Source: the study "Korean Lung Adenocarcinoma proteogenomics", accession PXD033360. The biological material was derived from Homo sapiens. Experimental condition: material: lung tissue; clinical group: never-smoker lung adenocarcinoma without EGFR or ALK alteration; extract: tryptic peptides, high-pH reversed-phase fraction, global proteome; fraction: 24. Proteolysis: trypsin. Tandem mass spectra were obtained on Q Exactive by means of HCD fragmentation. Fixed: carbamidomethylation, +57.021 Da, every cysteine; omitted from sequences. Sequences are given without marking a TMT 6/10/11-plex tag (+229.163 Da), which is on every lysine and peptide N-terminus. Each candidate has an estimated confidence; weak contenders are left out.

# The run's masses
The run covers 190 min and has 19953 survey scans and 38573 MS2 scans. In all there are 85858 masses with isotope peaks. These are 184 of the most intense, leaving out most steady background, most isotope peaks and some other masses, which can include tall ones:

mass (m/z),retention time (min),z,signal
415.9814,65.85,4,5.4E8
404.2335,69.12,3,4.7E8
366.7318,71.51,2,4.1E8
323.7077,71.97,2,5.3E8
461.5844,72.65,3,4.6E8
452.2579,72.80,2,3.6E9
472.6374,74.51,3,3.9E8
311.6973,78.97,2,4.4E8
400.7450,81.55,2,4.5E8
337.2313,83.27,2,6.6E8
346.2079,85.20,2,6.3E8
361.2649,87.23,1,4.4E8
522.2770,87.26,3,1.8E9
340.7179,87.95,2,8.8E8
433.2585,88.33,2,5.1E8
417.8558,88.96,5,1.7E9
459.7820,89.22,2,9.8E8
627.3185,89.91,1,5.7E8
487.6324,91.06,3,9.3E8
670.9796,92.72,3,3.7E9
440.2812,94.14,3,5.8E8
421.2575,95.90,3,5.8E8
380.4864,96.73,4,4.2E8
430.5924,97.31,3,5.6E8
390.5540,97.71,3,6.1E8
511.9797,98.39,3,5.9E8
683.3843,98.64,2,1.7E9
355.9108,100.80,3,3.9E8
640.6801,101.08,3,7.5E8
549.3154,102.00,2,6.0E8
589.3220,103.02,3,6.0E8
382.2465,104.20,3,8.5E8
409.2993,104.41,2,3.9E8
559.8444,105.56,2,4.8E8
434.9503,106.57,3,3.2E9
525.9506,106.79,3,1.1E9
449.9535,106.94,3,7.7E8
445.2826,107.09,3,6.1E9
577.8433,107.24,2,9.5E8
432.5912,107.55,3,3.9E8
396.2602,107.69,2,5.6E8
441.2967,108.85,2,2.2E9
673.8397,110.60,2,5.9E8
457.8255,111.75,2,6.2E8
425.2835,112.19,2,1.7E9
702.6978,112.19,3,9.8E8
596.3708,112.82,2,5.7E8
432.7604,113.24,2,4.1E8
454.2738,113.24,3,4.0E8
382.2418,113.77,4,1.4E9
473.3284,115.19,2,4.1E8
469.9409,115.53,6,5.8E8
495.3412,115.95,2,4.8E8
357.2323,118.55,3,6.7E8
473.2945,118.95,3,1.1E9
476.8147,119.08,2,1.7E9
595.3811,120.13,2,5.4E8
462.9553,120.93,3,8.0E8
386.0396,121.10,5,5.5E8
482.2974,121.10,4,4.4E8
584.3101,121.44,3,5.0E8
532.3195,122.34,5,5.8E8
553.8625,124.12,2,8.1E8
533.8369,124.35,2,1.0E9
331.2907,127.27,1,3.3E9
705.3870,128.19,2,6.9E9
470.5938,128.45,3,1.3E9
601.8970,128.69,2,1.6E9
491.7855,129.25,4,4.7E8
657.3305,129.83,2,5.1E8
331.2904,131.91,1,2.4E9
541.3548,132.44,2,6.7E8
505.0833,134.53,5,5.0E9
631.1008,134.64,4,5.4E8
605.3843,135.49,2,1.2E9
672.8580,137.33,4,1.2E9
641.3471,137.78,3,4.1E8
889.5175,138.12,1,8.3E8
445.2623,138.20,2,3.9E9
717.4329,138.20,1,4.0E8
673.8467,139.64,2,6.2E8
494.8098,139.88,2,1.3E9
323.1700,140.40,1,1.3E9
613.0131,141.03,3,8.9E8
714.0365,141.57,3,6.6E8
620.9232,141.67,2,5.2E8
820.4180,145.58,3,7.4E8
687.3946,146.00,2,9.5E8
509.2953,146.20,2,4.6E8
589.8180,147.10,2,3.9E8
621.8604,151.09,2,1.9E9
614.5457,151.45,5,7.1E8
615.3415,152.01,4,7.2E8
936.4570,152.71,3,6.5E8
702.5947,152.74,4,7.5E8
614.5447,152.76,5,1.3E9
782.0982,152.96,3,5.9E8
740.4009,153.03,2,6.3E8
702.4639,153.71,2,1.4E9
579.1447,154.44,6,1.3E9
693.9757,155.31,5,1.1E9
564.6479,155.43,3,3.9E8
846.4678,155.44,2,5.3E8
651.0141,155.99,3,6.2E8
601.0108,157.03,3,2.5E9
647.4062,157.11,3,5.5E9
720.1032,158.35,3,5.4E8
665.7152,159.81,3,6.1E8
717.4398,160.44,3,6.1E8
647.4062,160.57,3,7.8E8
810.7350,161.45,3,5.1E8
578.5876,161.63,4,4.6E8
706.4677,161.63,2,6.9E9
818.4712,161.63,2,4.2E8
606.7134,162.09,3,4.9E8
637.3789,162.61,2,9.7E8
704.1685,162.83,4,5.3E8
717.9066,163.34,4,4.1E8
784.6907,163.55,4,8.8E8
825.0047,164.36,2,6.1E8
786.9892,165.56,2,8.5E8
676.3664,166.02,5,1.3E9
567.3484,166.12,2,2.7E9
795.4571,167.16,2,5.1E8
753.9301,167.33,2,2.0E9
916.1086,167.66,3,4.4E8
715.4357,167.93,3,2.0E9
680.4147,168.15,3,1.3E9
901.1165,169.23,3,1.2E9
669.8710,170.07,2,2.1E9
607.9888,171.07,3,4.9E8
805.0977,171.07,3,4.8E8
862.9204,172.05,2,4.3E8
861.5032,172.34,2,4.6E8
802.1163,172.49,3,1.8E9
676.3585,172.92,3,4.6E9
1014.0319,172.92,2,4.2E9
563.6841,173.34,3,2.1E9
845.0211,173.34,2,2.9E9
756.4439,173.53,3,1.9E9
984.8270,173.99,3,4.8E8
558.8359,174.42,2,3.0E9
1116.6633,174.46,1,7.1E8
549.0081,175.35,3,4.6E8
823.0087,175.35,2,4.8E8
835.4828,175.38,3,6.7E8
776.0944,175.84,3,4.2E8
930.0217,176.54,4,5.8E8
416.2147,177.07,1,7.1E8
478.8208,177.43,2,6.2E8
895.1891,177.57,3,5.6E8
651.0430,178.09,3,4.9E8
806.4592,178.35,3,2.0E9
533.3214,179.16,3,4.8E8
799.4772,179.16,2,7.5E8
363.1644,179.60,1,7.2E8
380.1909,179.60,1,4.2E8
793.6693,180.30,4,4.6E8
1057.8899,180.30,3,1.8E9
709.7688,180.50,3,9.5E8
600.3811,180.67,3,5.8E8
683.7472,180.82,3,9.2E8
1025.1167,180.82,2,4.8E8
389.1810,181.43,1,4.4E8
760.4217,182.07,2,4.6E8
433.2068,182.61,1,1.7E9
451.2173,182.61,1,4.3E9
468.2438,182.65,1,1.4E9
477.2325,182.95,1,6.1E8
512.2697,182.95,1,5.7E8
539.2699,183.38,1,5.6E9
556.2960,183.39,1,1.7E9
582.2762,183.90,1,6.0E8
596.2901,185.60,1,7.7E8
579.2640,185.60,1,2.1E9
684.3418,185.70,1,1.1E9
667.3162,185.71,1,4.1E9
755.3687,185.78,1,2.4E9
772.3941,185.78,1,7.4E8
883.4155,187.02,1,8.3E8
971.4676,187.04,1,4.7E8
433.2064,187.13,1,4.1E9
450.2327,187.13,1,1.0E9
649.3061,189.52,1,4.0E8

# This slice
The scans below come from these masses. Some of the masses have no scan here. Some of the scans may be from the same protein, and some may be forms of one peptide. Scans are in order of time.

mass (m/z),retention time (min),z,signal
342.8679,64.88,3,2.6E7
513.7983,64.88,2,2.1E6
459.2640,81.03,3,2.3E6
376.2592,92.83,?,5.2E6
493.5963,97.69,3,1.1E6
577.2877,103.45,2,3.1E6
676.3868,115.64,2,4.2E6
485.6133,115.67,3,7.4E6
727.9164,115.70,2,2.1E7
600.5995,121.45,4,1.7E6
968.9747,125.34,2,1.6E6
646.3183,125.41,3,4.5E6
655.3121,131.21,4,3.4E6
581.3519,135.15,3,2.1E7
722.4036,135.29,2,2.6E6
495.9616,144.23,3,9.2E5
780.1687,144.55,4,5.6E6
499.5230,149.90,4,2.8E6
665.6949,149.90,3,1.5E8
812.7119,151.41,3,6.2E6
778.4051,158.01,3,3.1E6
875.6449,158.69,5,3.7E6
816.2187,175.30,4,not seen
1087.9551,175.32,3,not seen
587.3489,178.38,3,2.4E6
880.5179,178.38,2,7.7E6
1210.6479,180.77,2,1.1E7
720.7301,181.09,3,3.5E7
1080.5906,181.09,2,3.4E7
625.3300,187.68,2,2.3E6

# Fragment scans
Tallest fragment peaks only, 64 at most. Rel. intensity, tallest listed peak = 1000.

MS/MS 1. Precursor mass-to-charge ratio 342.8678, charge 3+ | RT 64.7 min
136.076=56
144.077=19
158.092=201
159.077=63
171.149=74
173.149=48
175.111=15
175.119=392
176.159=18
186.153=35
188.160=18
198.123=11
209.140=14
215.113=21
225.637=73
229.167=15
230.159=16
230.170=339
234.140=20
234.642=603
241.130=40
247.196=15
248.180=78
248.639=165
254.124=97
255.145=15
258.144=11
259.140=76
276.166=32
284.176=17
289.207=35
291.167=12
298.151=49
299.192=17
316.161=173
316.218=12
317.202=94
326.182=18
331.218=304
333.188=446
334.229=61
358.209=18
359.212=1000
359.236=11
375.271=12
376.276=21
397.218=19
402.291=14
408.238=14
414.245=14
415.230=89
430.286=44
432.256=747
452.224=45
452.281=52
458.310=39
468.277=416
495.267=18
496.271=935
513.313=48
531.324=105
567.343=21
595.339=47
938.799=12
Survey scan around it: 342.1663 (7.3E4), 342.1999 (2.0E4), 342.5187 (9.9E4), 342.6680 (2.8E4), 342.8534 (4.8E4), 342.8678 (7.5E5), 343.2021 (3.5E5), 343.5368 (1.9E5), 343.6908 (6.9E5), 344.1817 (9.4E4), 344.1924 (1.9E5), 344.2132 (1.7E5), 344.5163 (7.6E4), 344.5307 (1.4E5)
Top candidate: EHVVGTR
How sure: near certain, 99%
Protein: Laminin subunit beta-2 (LAMB2, P55268)
Peak assignments:
158.092,y_1-17
159.077,int GT
175.119,y_1
230.170,intact tag
248.639,b_2^2
258.144,int VGT
259.140,y_2-17
276.166,y_2
316.161,y_3-17
326.182,y_6-17^2
331.218,a_1
333.188,y_3
359.212,b_1
414.245,y_4-18
415.230,y_4-17
432.256,y_4
468.277,a_2
496.271,b_2
513.313,y_5-18
531.324,y_5
567.343,a_3
595.339,b_3

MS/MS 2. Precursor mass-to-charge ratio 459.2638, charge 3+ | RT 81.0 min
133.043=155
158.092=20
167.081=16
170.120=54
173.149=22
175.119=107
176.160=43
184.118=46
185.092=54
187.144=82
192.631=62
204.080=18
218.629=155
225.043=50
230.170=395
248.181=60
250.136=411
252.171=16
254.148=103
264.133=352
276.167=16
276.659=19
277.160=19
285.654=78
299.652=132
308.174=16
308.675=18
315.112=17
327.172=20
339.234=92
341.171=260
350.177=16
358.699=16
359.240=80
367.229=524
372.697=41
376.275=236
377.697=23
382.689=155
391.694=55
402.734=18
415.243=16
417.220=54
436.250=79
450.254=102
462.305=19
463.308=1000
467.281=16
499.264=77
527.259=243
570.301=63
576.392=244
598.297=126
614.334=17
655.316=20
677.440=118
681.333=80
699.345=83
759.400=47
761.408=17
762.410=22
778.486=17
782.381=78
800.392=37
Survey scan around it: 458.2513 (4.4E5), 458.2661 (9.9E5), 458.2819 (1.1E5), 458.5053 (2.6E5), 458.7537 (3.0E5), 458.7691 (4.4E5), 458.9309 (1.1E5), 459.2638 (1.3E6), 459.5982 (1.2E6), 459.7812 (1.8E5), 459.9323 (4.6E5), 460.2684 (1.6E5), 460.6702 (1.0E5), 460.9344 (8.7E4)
Top candidate: HCATTISK
How sure: near certain, 99%
Protein: Nck-associated protein 1-like (NCKAP1L, P55160)
Peak assignments:
133.043,Imm-C(cam)
184.118,b_1^2
230.170,intact tag
264.133,b_2^2
299.652,b_3^2
339.234,a_1
341.171,b_4-18^2
350.177,b_4^2
367.229,b_1
376.275,y_1
391.694,b_5-18^2
463.308,y_2
499.264,a_2
527.259,b_2
570.301,a_3
576.392,y_3
598.297,b_3
677.440,y_4
681.333,b_4-18
699.345,b_4
778.486,y_5
782.381,b_5-18
800.392,b_5

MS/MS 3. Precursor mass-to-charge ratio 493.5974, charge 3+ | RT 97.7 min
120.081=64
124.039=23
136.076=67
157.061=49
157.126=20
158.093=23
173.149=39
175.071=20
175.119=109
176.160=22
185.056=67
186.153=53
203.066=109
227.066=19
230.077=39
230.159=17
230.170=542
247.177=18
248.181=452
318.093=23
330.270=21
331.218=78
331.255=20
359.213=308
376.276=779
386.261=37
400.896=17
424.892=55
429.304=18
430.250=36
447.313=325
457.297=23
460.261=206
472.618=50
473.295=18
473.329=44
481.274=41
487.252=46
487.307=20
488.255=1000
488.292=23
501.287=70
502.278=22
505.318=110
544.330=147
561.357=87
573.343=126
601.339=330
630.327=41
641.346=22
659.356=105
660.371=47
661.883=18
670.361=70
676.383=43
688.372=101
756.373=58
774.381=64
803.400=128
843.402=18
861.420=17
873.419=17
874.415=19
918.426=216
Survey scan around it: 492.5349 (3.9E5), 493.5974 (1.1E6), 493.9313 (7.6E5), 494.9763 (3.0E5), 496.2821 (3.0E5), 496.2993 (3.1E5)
Top candidate: EEISDDNAK
How sure: near certain, 99%
Protein: Segment polarity protein dishevelled homolog DVL-3 (DVL3, Q92997)
Peak assignments:
175.071,int SD-28
185.056,int SD-18
203.066,int SD
230.077,int DN
230.170,intact tag
318.093,int SDD
331.218,a_1
359.213,b_1
376.276,y_1
429.304,y_2-18
447.313,y_2
460.261,a_2
488.255,b_2
544.330,y_3-17
561.357,y_3
573.343,a_3
601.339,b_3
659.356,y_4-17
670.361,b_4-18
676.383,y_4
688.372,b_4
774.381,y_5-17
803.400,b_5
861.420,y_6-17
918.426,b_6

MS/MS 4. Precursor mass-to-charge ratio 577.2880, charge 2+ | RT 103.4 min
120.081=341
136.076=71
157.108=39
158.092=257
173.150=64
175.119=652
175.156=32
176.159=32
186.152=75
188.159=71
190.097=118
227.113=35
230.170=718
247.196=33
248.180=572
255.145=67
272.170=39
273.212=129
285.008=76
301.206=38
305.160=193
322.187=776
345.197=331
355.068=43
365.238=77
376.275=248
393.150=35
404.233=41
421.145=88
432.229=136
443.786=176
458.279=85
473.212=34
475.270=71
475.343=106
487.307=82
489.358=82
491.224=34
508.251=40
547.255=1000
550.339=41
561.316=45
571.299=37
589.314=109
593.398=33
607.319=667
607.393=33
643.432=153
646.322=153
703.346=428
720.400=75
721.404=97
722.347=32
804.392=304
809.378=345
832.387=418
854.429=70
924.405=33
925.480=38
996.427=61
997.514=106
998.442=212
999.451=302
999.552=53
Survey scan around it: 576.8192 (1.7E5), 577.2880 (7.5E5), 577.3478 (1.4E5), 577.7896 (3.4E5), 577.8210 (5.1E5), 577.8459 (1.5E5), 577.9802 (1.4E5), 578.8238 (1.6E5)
Top candidate: DSDVGEFR
How sure: near certain, 99%
Protein: HLA class II histocompatibility antigen, DRB1 beta chain (HLA-DRB1, P01911) (or a close relative)
Peak assignments:
120.081,Imm-F
157.108,y_1-18
158.092,y_1-17
175.119,y_1
230.170,intact tag
305.160,y_2-17
322.187,y_2
345.197,b_1
404.233,a_2
432.229,b_2
491.224,y_4-17
508.251,y_4
547.255,b_3
589.314,y_5-18
607.319,y_5
646.322,b_4
703.346,b_5
722.347,y_6
804.392,a_6
809.378,y_7
832.387,b_6

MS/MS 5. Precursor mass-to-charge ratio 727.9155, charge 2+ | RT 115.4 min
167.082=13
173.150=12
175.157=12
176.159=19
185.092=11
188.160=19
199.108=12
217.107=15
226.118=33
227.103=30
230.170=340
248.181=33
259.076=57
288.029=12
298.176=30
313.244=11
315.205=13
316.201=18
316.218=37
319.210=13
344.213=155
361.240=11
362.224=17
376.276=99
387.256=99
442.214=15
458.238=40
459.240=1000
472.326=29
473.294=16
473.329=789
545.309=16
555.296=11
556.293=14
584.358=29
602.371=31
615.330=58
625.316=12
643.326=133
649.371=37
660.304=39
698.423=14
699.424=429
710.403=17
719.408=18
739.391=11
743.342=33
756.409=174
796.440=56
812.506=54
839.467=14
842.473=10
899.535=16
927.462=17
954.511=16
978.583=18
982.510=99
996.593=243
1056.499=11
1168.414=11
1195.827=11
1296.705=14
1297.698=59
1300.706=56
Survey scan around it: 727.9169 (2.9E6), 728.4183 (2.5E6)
Top candidate: NDPSLPEPK
How sure: near certain, 99%
Protein: Asparagine--tRNA ligase, cytoplasmic (NARS1, O43776)
Peak assignments:
167.082,int PS-18
185.092,int PS
199.108,int PE-28
227.103,int PE
230.170,intact tag
298.176,int PSL
316.218,a_1
344.213,b_1
376.276,y_1
442.214,b_2-17
459.240,b_2
473.329,y_2
556.293,b_3
584.358,y_3-18
602.371,y_3
615.330,a_4
625.316,b_4-18
643.326,b_4
699.424,y_4
719.408,precursor-17^2
756.409,b_5
812.506,y_5
899.535,y_6
954.511,a_7
978.583,y_7-18
982.510,b_7
996.593,y_7

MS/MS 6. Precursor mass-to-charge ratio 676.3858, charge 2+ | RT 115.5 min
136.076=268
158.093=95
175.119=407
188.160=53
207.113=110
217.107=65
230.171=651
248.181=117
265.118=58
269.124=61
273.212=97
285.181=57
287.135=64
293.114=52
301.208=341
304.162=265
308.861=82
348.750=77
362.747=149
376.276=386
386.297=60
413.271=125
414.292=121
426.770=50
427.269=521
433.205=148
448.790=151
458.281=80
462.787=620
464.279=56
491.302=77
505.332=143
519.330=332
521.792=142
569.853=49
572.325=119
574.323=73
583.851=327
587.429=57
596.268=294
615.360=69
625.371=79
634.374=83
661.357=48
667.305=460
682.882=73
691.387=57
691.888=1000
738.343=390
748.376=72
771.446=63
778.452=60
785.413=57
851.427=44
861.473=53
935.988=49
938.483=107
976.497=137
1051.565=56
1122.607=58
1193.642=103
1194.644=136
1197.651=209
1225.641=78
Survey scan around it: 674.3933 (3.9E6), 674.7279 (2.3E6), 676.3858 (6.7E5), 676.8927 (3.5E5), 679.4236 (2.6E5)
Top candidate: AICSSIDK
How sure: near certain, 99%
Protein: Histidine--tRNA ligase, mitochondrial (HARS2, P49590)
Peak assignments:
230.171,intact tag
273.212,a_1
301.208,b_1
376.276,y_1
386.297,a_2
414.292,b_2
491.302,y_2
574.323,b_3
661.357,b_4
778.452,y_5
861.473,b_6
938.483,y_6
976.497,b_7
1051.565,y_7

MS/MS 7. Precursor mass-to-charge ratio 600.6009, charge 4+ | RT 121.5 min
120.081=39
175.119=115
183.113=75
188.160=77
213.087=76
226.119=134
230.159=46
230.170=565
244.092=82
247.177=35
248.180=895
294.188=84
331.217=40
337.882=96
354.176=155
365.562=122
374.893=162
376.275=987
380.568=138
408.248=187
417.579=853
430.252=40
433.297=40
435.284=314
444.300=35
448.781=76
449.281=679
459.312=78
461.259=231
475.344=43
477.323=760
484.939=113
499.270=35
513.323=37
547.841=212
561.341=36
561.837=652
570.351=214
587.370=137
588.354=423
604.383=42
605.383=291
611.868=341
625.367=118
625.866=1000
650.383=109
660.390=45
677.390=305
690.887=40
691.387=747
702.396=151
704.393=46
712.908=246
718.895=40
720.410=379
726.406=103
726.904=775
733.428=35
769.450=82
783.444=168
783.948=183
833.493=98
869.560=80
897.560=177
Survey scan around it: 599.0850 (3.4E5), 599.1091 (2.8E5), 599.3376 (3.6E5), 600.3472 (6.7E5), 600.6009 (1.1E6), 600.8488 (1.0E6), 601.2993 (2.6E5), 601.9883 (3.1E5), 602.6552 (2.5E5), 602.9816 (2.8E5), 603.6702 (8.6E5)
Top candidate: unassigned

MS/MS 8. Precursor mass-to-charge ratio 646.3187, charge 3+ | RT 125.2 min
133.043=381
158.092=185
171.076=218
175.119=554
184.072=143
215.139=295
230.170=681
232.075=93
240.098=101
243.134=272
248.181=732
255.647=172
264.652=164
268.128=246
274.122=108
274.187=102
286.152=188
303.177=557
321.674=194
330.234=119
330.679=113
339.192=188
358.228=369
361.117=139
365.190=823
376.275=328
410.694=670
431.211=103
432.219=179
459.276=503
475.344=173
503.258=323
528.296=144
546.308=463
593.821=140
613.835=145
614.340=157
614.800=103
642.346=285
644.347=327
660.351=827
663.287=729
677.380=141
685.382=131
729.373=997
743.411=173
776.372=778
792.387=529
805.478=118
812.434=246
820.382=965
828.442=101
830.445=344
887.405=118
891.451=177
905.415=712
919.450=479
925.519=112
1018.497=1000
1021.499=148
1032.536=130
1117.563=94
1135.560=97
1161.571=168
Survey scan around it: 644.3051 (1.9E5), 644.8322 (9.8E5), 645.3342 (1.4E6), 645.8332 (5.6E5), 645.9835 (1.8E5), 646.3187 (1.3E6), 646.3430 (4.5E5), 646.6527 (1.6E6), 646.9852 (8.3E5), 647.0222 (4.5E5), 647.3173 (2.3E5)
Top candidate: QTSNCVLEICAEQR
How sure: near certain, 99%
Protein: Nck-associated protein 1-like (NCKAP1L, P55160)
Peak assignments:
133.043,Imm-C(cam)
158.092,y_1-17
175.119,y_1
215.139,int LE-28
230.170,intact tag
232.075,int CA
243.134,int LE
274.122,int IC
286.152,y_2-17
303.177,y_2
330.234,a_1
358.228,b_1
361.117,int CAE
432.219,y_3
459.276,b_2
503.258,y_4
528.296,b_3-18
546.308,b_3
642.346,b_4-18
660.351,b_4
663.287,y_5
776.372,y_6
792.387,a_5
820.382,b_5
887.405,y_7-18
891.451,a_6
905.415,y_7
919.450,b_6
1018.497,y_8
1032.536,b_7
1117.563,y_9
1161.571,b_8

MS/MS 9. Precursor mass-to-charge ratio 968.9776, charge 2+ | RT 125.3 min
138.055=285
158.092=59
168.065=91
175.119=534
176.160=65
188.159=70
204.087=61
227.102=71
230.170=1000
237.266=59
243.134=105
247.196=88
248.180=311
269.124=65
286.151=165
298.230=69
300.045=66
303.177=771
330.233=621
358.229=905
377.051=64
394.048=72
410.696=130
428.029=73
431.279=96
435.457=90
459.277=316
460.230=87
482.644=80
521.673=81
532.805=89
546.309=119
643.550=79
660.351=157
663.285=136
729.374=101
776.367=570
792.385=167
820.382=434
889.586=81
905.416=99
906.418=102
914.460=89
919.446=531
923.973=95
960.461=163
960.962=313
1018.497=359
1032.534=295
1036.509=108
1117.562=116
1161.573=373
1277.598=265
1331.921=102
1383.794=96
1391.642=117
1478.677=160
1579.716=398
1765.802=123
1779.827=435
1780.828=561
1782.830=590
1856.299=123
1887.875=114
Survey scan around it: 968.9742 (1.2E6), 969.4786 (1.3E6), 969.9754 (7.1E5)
The same neutral mass as scan 8, at another charge and at about the same time. The peaks in common include scan 8's b_8, y_1, y_2, y_5, y_6, y_7, y_8 and y_9.
Top candidate: QTSNCVLEICAEQR
How sure: near certain, 99%
Protein: Nck-associated protein 1-like (NCKAP1L, P55160)
Peak assignments:
158.092,y_1-17
175.119,y_1
230.170,intact tag
243.134,int LE
286.151,y_2-17
303.177,y_2
330.233,a_1
358.229,b_1
431.279,a_2
459.277,b_2
546.309,b_3
660.351,b_4
663.285,y_5
776.367,y_6
792.385,a_5
820.382,b_5
905.416,y_7
906.418,y_7 iso1
919.446,b_6
960.461,precursor-17^2
960.962,precursor-17^2 iso1
1018.497,y_8
1032.534,b_7
1117.562,y_9
1161.573,b_8
1277.598,y_10
1391.642,y_11
1478.677,y_12
1579.716,y_13

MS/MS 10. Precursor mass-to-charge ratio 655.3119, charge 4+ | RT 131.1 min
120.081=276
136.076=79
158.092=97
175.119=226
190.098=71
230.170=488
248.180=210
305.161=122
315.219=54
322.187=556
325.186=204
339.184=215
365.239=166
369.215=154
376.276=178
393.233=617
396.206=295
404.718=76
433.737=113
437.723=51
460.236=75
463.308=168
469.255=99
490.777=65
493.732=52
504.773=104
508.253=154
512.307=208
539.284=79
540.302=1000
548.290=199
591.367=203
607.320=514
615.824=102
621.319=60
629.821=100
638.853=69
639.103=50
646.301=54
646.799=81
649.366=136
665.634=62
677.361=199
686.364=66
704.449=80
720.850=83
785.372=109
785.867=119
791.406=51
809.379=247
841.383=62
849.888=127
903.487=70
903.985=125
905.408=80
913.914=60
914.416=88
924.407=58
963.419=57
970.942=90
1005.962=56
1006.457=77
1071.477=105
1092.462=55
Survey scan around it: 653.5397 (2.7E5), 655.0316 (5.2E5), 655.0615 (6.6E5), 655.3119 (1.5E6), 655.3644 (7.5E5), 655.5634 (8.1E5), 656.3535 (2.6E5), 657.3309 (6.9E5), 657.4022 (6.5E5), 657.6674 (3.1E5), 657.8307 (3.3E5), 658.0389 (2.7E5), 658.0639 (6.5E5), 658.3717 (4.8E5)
Top candidate: YFYNQEESVRFDSDVGEFR selected as M+2
How sure: near certain, 98%
Protein: HLA class II histocompatibility antigen, DRB1 beta chain (HLA-DRB1, P01911)
Peak assignments:
120.081,Imm-F
136.076,Imm-Y
158.092,y_1-17
175.119,y_1
230.170,intact tag
305.161,y_2-17
322.187,y_2
365.239,a_1
393.233,b_1
508.253,y_4
512.307,a_2
540.302,b_2
607.320,y_5
809.379,y_7
924.407,y_8
1071.477,y_9

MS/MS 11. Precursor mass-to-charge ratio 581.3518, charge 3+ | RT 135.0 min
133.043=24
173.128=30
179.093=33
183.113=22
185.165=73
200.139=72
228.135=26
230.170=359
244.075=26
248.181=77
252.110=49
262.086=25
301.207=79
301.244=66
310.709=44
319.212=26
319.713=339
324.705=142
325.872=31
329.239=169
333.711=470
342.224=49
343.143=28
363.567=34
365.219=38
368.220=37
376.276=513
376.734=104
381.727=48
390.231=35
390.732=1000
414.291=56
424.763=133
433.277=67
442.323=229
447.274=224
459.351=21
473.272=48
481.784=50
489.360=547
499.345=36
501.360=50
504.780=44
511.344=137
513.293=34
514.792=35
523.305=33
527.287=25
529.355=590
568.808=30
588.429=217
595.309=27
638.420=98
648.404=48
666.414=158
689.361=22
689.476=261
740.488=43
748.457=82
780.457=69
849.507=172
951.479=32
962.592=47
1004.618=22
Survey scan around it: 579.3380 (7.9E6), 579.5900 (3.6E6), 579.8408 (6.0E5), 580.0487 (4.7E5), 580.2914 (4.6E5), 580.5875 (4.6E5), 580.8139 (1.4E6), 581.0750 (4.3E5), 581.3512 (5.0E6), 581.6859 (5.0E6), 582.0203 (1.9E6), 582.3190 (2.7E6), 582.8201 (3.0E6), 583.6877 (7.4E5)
Top candidate: VLSHNLCTVLK
How sure: near certain, 99%
Protein: Switch-associated protein 70 (SWAP70, Q9UH65)
Peak assignments:
133.043,Imm-C(cam)
200.139,int NL-28
228.135,int NL
230.170,intact tag
244.075,int CT-18
252.110,int HN
262.086,int CT
301.244,a_1
324.705,b_4-18^2
329.239,b_1
333.711,b_4^2
376.276,y_1
381.727,b_5-18^2
390.732,b_5^2
442.323,b_2
447.274,b_6^2
489.360,y_2
501.360,a_3
511.344,b_3-18
527.287,b_7^2
529.355,b_3
568.808,b_8-18^2
588.429,y_3
638.420,a_4
648.404,b_4-18
666.414,b_4
689.476,y_4
780.457,b_5
849.507,y_5
962.592,y_6

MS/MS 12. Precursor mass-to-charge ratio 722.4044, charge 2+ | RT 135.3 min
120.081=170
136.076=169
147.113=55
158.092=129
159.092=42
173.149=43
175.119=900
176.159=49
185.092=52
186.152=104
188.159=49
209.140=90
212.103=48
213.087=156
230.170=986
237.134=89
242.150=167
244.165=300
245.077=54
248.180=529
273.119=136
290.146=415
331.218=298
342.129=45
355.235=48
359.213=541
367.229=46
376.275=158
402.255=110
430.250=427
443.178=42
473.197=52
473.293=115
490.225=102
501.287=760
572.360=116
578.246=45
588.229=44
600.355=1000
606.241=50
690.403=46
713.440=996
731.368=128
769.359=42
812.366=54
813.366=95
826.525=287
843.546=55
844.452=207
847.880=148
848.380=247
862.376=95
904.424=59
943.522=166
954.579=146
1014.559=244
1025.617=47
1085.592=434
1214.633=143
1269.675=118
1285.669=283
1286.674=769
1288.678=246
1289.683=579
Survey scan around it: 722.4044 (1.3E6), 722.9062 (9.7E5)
Top candidate: EAAVLLQAEDR
How sure: near certain, 99%
Protein: Malonyl-CoA decarboxylase, mitochondrial (MLYCD, O95822)
Peak assignments:
158.092,y_1-17
175.119,y_1
230.170,intact tag
242.150,int LQ
245.077,int ED
273.119,y_2-17
290.146,y_2
331.218,a_1
355.235,int LLQ
359.213,b_1
402.255,a_2
430.250,b_2
473.197,y_4-17
473.293,a_3
490.225,y_4
501.287,b_3
572.360,a_4
600.355,b_4
713.440,b_5
731.368,y_6
826.525,b_6
844.452,y_7
943.522,y_8
954.579,b_7
1014.559,y_9
1025.617,b_8
1085.592,y_10

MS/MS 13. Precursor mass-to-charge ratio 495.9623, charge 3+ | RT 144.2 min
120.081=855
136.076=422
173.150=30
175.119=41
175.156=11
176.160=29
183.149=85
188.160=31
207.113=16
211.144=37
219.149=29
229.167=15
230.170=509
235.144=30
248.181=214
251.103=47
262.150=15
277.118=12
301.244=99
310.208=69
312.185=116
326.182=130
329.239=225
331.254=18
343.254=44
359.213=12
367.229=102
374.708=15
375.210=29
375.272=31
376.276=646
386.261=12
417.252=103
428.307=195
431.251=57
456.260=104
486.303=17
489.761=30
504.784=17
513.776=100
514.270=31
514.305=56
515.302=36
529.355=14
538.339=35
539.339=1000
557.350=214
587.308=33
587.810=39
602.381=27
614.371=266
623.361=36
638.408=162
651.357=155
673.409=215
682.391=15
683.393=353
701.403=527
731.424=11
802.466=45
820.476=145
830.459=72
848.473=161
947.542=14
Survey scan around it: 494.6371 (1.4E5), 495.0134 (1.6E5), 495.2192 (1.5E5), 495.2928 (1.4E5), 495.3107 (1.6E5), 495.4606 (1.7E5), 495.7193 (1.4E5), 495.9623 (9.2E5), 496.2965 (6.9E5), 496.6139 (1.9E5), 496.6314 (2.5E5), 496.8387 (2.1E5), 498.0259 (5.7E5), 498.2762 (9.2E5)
Top candidate: VVEGSFVYK
How sure: near certain, 99%
Protein: Rab GDP dissociation inhibitor alpha (GDI1, P31150)
Peak assignments:
120.081,Imm-F
136.076,Imm-Y
230.170,intact tag
301.244,a_1
329.239,b_1
376.276,y_1
428.307,b_2
456.260,y_6-18^2
529.355,a_3
539.339,y_2
557.350,b_3
614.371,b_4
638.408,y_3
673.409,a_5
683.393,b_5-18
701.403,b_5
820.476,a_6
830.459,b_6-18
848.473,b_6
947.542,b_7

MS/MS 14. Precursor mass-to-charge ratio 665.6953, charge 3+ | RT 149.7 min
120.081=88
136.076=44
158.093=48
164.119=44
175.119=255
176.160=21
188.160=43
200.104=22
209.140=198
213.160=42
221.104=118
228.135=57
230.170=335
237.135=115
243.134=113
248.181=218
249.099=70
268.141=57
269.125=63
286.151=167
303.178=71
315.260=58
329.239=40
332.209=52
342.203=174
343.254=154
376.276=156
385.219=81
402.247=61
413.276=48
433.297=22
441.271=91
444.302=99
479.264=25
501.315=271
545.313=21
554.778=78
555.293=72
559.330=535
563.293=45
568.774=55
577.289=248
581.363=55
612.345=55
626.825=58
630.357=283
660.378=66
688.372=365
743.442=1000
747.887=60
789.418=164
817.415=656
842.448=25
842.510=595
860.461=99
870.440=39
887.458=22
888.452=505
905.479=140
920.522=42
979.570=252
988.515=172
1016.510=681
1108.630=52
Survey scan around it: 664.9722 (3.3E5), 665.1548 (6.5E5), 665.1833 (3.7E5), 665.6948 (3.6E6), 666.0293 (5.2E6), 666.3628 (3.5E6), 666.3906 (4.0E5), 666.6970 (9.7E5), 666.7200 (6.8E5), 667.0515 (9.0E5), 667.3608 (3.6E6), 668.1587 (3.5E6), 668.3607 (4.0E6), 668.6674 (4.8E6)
Top candidate: LTDEEAQHVLEVVQR
How sure: near certain, 99%
Protein: Melanophilin (MLPH, Q9BV36)
Peak assignments:
158.093,y_1-17
175.119,y_1
200.104,int AQ
209.140,int HV-28
213.160,int VL
228.135,int VQ
230.170,intact tag
237.135,int HV
243.134,int LE
286.151,y_2-17
303.178,y_2
315.260,a_1
342.203,int VLE
343.254,b_1
385.219,y_3-17
402.247,y_3
441.271,int VLEV
444.302,b_2
479.264,int HVLE
501.315,y_4
545.313,y_9-18^2
559.330,b_3
568.774,b_8-17^2
577.289,b_8^2
612.345,y_5-18
626.825,b_9^2
630.357,y_5
660.378,a_4
688.372,b_4
743.442,y_6
747.887,b_11^2
789.418,a_5
817.415,b_5
842.510,y_7
860.461,a_6
870.440,b_6-18
888.452,b_6
979.570,y_8
988.515,a_7
1016.510,b_7

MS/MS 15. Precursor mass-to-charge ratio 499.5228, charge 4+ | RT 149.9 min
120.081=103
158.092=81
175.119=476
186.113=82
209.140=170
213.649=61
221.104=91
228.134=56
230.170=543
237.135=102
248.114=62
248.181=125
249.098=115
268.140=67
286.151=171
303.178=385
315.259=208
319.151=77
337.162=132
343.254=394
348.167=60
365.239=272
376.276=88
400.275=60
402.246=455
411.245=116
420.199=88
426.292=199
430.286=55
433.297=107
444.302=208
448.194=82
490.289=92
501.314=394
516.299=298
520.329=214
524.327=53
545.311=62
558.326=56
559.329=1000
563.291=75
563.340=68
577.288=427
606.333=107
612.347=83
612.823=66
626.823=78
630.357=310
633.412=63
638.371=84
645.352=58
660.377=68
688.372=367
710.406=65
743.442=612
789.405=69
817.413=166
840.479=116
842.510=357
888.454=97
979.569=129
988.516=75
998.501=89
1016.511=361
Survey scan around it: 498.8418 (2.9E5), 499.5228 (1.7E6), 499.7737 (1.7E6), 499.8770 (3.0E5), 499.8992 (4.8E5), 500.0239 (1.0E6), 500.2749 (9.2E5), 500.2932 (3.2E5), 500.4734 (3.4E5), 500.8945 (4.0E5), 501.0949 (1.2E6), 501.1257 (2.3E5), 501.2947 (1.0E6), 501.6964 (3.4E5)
Same neutral mass as scan 14, in a different charge state and at about the same time. Shared peaks include that scan's y_1, y_2, y_3, y_4, y_5, y_6, y_7 and y_8.
Top candidate: LTDEEAQHVLEVVQR
How sure: near certain, 99%
Protein: Melanophilin (MLPH, Q9BV36)
Peak assignments:
158.092,y_1-17
175.119,y_1
209.140,int HV-28
228.134,int VQ
230.170,intact tag
237.135,int HV
286.151,y_2-17
303.178,y_2
315.259,a_1
337.162,int AQH
343.254,b_1
402.246,y_3
426.292,b_2-18
444.302,b_2
490.289,y_8^2
501.314,y_4
545.311,y_9-18^2
559.329,b_3
577.288,b_8^2
612.347,y_5-18
626.823,b_9^2
630.357,y_5
645.352,y_11-18^2
660.377,a_4
688.372,b_4
743.442,y_6
817.413,b_5
842.510,y_7
888.454,b_6
979.569,y_8
988.516,a_7
998.501,b_7-18
1016.511,b_7

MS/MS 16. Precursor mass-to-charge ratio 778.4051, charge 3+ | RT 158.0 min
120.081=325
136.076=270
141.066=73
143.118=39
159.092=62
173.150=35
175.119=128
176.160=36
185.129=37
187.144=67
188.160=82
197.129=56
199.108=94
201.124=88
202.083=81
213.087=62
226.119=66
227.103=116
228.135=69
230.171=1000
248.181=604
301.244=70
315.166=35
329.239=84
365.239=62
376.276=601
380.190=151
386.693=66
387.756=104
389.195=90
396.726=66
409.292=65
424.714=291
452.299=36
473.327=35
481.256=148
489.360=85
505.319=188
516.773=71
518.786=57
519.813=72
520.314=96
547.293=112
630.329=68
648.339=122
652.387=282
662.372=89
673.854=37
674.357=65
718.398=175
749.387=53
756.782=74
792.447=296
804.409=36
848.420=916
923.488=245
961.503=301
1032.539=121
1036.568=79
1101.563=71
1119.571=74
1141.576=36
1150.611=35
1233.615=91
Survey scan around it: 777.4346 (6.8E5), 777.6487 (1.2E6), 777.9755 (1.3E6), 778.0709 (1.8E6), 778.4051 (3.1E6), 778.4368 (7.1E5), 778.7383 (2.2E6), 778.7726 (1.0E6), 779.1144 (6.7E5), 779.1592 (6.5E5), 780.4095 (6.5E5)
Top candidate: STETEALASNLM(ox)GMFEK
How sure: toss-up, 60%
Close rivals: STETEALASNLMGM(ox)FEK [long shot, 30%]
Localization is not certain.
Protein: Rab GDP dissociation inhibitor alpha (GDI1, P31150)
Peak assignments (best match):
120.081,Imm-F
230.171,intact tag
315.166,int SNL
376.276,y_1
505.319,y_2
547.293,b_3
630.329,b_4-18
648.339,b_4
652.387,y_3
848.420,b_6
923.488,y_6-64
961.503,b_7
1032.539,b_8
1036.568,y_7-64
1101.563,b_9-18
1119.571,b_9
1150.611,y_8-64
1233.615,b_10

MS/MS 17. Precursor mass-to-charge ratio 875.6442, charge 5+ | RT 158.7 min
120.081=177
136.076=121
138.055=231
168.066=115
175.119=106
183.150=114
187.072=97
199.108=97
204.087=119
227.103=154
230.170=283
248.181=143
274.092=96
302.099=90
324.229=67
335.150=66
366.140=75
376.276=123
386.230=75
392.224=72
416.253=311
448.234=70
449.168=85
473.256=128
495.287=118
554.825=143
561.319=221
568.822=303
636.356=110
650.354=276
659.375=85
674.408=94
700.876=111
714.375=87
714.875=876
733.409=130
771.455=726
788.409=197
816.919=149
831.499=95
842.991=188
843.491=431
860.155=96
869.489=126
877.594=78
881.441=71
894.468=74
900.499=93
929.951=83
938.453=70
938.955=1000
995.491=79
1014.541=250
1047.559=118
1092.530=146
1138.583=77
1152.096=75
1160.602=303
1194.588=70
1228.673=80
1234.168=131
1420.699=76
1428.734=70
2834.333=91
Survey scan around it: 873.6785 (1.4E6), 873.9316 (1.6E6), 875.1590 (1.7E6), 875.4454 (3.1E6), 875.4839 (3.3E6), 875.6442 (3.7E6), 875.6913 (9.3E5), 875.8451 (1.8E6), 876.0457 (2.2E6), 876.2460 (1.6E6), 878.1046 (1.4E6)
Top candidate: KEDGTFYEFGEDIPEAPERLM(ox)TDTINEPILLCR selected as M+1
How sure: very likely, 95%
Protein: Asparagine--tRNA ligase, cytoplasmic (NARS1, O43776)
Peak assignments:
120.081,Imm-F
136.076,Imm-Y
175.119,y_1
187.072,int GE
199.108,int PE-28
227.103,int PE
230.170,intact tag
302.099,int EDG
324.229,int PIL
335.150,y_2
386.230,y_6^2
416.253,b_3^2
448.234,y_3
449.168,int FGED
495.287,b_5^2
561.319,y_4
568.822,b_6^2
650.354,b_7^2
674.408,y_5
714.875,b_8^2
771.455,y_6
788.409,b_9^2
816.919,b_10^2
831.499,b_3
881.441,b_11^2
900.499,y_7
929.951,b_12-18^2
938.955,b_12^2
995.491,b_13^2
1014.541,y_8
1228.673,y_10
1428.734,b_8

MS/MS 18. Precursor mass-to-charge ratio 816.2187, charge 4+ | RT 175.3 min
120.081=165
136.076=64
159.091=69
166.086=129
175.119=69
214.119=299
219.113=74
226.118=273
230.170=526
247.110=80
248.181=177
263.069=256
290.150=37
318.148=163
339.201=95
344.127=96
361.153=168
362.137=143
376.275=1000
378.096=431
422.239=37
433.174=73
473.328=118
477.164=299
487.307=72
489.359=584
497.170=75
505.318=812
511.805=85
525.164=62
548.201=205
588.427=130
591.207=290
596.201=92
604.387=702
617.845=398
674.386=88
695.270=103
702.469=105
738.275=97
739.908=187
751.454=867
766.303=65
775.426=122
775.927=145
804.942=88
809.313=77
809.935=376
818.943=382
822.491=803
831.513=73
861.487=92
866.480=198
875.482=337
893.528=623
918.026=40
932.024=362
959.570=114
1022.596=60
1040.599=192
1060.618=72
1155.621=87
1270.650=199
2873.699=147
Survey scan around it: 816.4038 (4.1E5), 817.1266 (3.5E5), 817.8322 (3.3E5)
Top candidate: SNFSKPDLMASLLPQLTGAENVLK selected as M+1
How sure: near certain, 98%
Protein: Nck-associated protein 1-like (NCKAP1L, P55160)
Peak assignments:
120.081,Imm-F
230.170,intact tag
339.201,int LPQ
376.275,y_1
489.359,y_2
511.805,b_5^2
588.427,y_3
617.845,b_7^2
674.386,b_8^2
702.469,y_4
739.908,b_9^2
775.426,b_10^2
775.927,b_10^2 iso1
809.935,b_11-18^2
818.943,b_11^2
831.513,y_5
866.480,b_12-18^2
875.482,b_12^2
932.024,b_13^2
959.570,y_7
1022.596,b_5
1060.618,y_8

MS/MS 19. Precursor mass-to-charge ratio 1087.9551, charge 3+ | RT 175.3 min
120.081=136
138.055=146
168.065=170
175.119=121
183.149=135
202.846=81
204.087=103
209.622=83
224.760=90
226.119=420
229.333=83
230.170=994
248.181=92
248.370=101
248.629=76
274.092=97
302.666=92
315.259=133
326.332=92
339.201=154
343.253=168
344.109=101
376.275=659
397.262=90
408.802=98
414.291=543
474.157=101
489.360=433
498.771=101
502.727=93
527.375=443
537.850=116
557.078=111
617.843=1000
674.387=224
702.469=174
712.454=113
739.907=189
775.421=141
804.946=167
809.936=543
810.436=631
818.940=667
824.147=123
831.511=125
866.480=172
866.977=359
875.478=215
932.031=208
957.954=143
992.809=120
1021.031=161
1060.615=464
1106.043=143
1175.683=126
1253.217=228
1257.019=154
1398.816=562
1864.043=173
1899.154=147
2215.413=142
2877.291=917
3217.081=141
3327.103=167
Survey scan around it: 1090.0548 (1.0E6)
Top candidate: SNFSKPDLMASLLPQLTGAENVLK selected as M+1
How sure: near certain, 99%
Protein: Nck-associated protein 1-like (NCKAP1L, P55160)
Peak assignments:
120.081,Imm-F
226.119,int PQ
230.170,intact tag
339.201,int LPQ
376.275,y_1
489.360,y_2
617.843,b_7^2
674.387,b_8^2
702.469,y_4
739.907,b_9^2
775.421,b_10^2
809.936,b_11-18^2
810.436,b_11-17^2
818.940,b_11^2
831.511,y_5
866.480,b_12-18^2
866.977,b_12-17^2
875.478,b_12^2
932.031,b_13^2
1060.615,y_8
1398.816,y_11

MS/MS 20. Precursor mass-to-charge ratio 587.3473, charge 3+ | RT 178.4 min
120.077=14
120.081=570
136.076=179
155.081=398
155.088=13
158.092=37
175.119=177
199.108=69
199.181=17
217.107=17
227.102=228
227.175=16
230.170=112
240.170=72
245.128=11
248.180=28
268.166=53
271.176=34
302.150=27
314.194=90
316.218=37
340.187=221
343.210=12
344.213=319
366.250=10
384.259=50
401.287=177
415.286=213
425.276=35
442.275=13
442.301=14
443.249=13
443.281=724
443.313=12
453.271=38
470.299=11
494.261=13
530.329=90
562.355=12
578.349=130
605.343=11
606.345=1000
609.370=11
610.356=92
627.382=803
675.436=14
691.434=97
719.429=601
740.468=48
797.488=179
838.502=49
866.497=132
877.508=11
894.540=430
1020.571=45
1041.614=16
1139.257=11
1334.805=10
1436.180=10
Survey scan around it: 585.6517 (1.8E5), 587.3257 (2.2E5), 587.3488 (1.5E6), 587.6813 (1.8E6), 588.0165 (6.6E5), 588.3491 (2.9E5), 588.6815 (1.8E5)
Top candidate: NVYLFPGIPELLR
How sure: near certain, 99%
Protein: FAD synthase (FLAD1, Q8NFF5)
Peak assignments:
120.081,Imm-F
136.076,Imm-Y
155.081,int PG
158.092,y_1-17
175.119,y_1
199.108,int PE-28
199.181,int LL-28
227.102,int PE
227.175,int LL
230.170,intact tag
245.128,int FP
268.166,int PGI
271.176,y_2-17
302.150,int FPG
314.194,y_5^2
316.218,a_1
340.187,int IPE
344.213,b_1
384.259,y_3-17
401.287,y_3
415.286,a_2
443.281,b_2
453.271,int IPEL
494.261,int PGIPE
530.329,y_4
578.349,a_3
606.345,b_3
609.370,y_5-18
610.356,y_5-17
627.382,y_5
691.434,a_4
719.429,b_4
740.468,y_6
797.488,y_7
838.502,a_5
866.497,b_5
877.508,y_8-17
894.540,y_8
1020.571,b_7
1041.614,y_9

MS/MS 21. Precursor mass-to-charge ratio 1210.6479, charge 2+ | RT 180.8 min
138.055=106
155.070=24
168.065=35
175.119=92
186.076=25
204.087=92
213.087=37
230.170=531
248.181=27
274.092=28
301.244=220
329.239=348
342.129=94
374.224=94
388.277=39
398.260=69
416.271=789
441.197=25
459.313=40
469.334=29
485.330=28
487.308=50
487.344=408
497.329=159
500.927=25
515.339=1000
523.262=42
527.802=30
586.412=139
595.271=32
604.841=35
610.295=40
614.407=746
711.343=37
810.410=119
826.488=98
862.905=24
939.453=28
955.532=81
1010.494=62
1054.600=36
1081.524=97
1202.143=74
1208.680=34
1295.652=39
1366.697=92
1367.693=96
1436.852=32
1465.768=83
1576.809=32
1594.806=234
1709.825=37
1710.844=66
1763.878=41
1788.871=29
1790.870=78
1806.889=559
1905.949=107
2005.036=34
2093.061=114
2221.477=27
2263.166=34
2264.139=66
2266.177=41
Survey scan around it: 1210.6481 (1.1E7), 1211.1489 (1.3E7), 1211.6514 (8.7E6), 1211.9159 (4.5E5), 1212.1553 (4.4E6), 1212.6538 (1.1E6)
Top candidate: VSVVPDEVATIAAEVTSFSNR
How sure: near certain, 99%
Protein: FAD synthase (FLAD1, Q8NFF5)
Peak assignments:
175.119,y_1
213.087,int PD
230.170,intact tag
301.244,a_1
329.239,b_1
342.129,int PDE
388.277,a_2
398.260,b_2-18
416.271,b_2
441.197,int VPDE
487.344,a_3
497.329,b_3-18
515.339,b_3
523.262,y_4
586.412,a_4
610.295,y_5
614.407,b_4
711.343,y_6
810.410,y_7
826.488,b_6
939.453,y_8
955.532,b_7
1010.494,y_9
1054.600,b_8
1081.524,y_10
1202.143,precursor-17^2
1208.680,b_10-18
1295.652,y_12
1366.697,y_13
1367.693,y_13 iso1
1465.768,y_14
1576.809,y_15-18
1594.806,y_15
1709.825,y_16
1788.871,y_17-18
1806.889,y_17
1905.949,y_18
2005.036,y_19

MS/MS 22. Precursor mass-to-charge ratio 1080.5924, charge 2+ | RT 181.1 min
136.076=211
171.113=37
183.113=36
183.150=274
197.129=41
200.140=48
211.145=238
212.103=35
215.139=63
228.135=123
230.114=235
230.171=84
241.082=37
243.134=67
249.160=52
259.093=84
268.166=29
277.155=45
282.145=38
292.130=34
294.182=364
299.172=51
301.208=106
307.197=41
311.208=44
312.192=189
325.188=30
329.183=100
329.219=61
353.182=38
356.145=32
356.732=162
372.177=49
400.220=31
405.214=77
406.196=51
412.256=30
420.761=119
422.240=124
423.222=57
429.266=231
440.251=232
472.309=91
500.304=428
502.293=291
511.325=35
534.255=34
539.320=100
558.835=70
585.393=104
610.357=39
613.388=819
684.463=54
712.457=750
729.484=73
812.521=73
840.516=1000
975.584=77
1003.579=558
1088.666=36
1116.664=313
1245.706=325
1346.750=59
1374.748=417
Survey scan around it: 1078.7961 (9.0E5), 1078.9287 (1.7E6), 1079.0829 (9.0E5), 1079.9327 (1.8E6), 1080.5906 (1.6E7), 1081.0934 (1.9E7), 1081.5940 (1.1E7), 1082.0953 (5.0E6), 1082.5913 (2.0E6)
Top candidate: AQALVQYLEEPLTQVAAS
How sure: near certain, 99%
Protein: Ragulator complex protein LAMTOR2 (LAMTOR2, Q9Y2Q5)
Peak assignments:
136.076,Imm-Y
171.113,int VA
183.150,int PL-28
197.129,int LT-18
200.140,int VQ-28
211.145,int PL
215.139,int LT
228.135,int VQ
230.114,y_3-18
230.171,intact tag
241.082,int EE-18
243.134,int LE
249.160,int YL-28
259.093,int EE
277.155,int YL
292.130,int QY
294.182,int PLT-18
299.172,int QVA
301.208,b_1
312.192,int PLT
329.183,y_4-18
356.145,int EEP
372.177,int LEE
400.220,int TQVA
405.214,int QYL
406.196,int YLE
412.256,int QALV
429.266,b_2
440.251,int PLTQ
472.309,a_3
500.304,b_3
534.255,int QYLE
539.320,int PLTQV
585.393,a_4
610.357,int PLTQVA
613.388,b_4
684.463,a_5
712.457,b_5
812.521,a_6
840.516,b_6
975.584,a_7
1003.579,b_7
1088.666,a_8
1116.664,b_8
1245.706,b_9
1346.750,a_10
1374.748,b_10

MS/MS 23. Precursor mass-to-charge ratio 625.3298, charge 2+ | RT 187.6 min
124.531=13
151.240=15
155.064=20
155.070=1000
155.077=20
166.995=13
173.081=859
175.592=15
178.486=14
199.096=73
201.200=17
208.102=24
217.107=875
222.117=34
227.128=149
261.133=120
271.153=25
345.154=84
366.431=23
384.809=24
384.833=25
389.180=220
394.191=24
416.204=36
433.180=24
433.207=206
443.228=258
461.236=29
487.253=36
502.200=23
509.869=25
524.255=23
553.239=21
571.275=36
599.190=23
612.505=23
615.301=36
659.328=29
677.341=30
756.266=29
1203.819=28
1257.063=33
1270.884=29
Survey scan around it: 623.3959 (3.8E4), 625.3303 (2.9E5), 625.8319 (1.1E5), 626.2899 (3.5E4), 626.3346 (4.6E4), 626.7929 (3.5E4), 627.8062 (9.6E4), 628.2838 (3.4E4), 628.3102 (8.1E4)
Top candidate: not identified

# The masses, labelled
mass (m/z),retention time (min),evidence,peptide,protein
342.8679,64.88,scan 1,EHVVGTR,LAMB2
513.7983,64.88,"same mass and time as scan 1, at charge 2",EHVVGTR,LAMB2
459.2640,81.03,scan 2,HCATTISK,NCKAP1L
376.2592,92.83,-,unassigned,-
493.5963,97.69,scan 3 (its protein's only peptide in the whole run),EEISDDNAK,DVL3 (rests on one peptide)
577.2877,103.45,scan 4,DSDVGEFR,HLA-DRB1 (or a close relative)
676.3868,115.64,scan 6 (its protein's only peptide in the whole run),AICSSIDK,HARS2 (rests on one peptide)
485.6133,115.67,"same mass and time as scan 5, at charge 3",NDPSLPEPK,NARS1
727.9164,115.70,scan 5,NDPSLPEPK,NARS1
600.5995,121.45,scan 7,unassigned,-
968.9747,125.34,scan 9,QTSNCVLEICAEQR,NCKAP1L
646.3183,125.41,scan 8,QTSNCVLEICAEQR,NCKAP1L
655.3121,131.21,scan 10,YFYNQEESVRFDSDVGEFR selected as M+2,HLA-DRB1
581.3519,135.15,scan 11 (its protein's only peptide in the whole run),VLSHNLCTVLK,SWAP70 (rests on one peptide)
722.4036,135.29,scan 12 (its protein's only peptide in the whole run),EAAVLLQAEDR,MLYCD (rests on one peptide)
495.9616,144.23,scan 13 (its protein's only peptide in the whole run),VVEGSFVYK,GDI1 (rests on one peptide)
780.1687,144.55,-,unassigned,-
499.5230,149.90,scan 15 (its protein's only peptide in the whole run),LTDEEAQHVLEVVQR,MLPH (rests on one peptide)
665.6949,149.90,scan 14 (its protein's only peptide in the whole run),LTDEEAQHVLEVVQR,MLPH (rests on one peptide)
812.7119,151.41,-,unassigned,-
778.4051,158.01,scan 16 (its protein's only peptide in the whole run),STETEALASNLM(ox)GMFEK (site uncertain),GDI1 (rests on one peptide)
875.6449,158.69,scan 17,KEDGTFYEFGEDIPEAPERLM(ox)TDTINEPILLCR selected as M+1,NARS1
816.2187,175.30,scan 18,SNFSKPDLMASLLPQLTGAENVLK selected as M+1,NCKAP1L
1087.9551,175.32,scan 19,SNFSKPDLMASLLPQLTGAENVLK selected as M+1,NCKAP1L
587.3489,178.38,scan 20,NVYLFPGIPELLR,FLAD1
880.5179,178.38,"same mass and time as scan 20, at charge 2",NVYLFPGIPELLR,FLAD1
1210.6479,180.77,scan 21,VSVVPDEVATIAAEVTSFSNR,FLAD1
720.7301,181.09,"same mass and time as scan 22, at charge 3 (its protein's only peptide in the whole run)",AQALVQYLEEPLTQVAAS,LAMTOR2 (rests on one peptide)
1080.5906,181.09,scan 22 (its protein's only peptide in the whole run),AQALVQYLEEPLTQVAAS,LAMTOR2 (rests on one peptide)
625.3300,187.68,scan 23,unassigned,-

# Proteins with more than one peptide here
- Scans 2, 8, 9, 18 and 19: 3 peptides of Nck-associated protein 1-like (NCKAP1L, P55160). These scans cover residues 608-621, 631-638 and 883-906 of its 1127 residues.
- Scans 4 and 10: 2 peptides of HLA class II histocompatibility antigen, DRB1 beta chain (HLA-DRB1, P01911). These scans cover residues 59-77 of its 266 residues. 1 of the peptides could also come from a close relative.
- Scans 5 and 17: 2 peptides of Asparagine--tRNA ligase, cytoplasmic (NARS1, O43776). These scans cover residues 105-113 and 407-439 of its 548 residues.
- Scans 13 and 16: 2 peptides of Rab GDP dissociation inhibitor alpha (GDI1, P31150). These scans cover residues 104-112 and 121-137 of its 447 residues.
- Scans 20 and 21: 2 peptides of FAD synthase (FLAD1, Q8NFF5). These scans cover residues 149-169 and 250-262 of its 587 residues.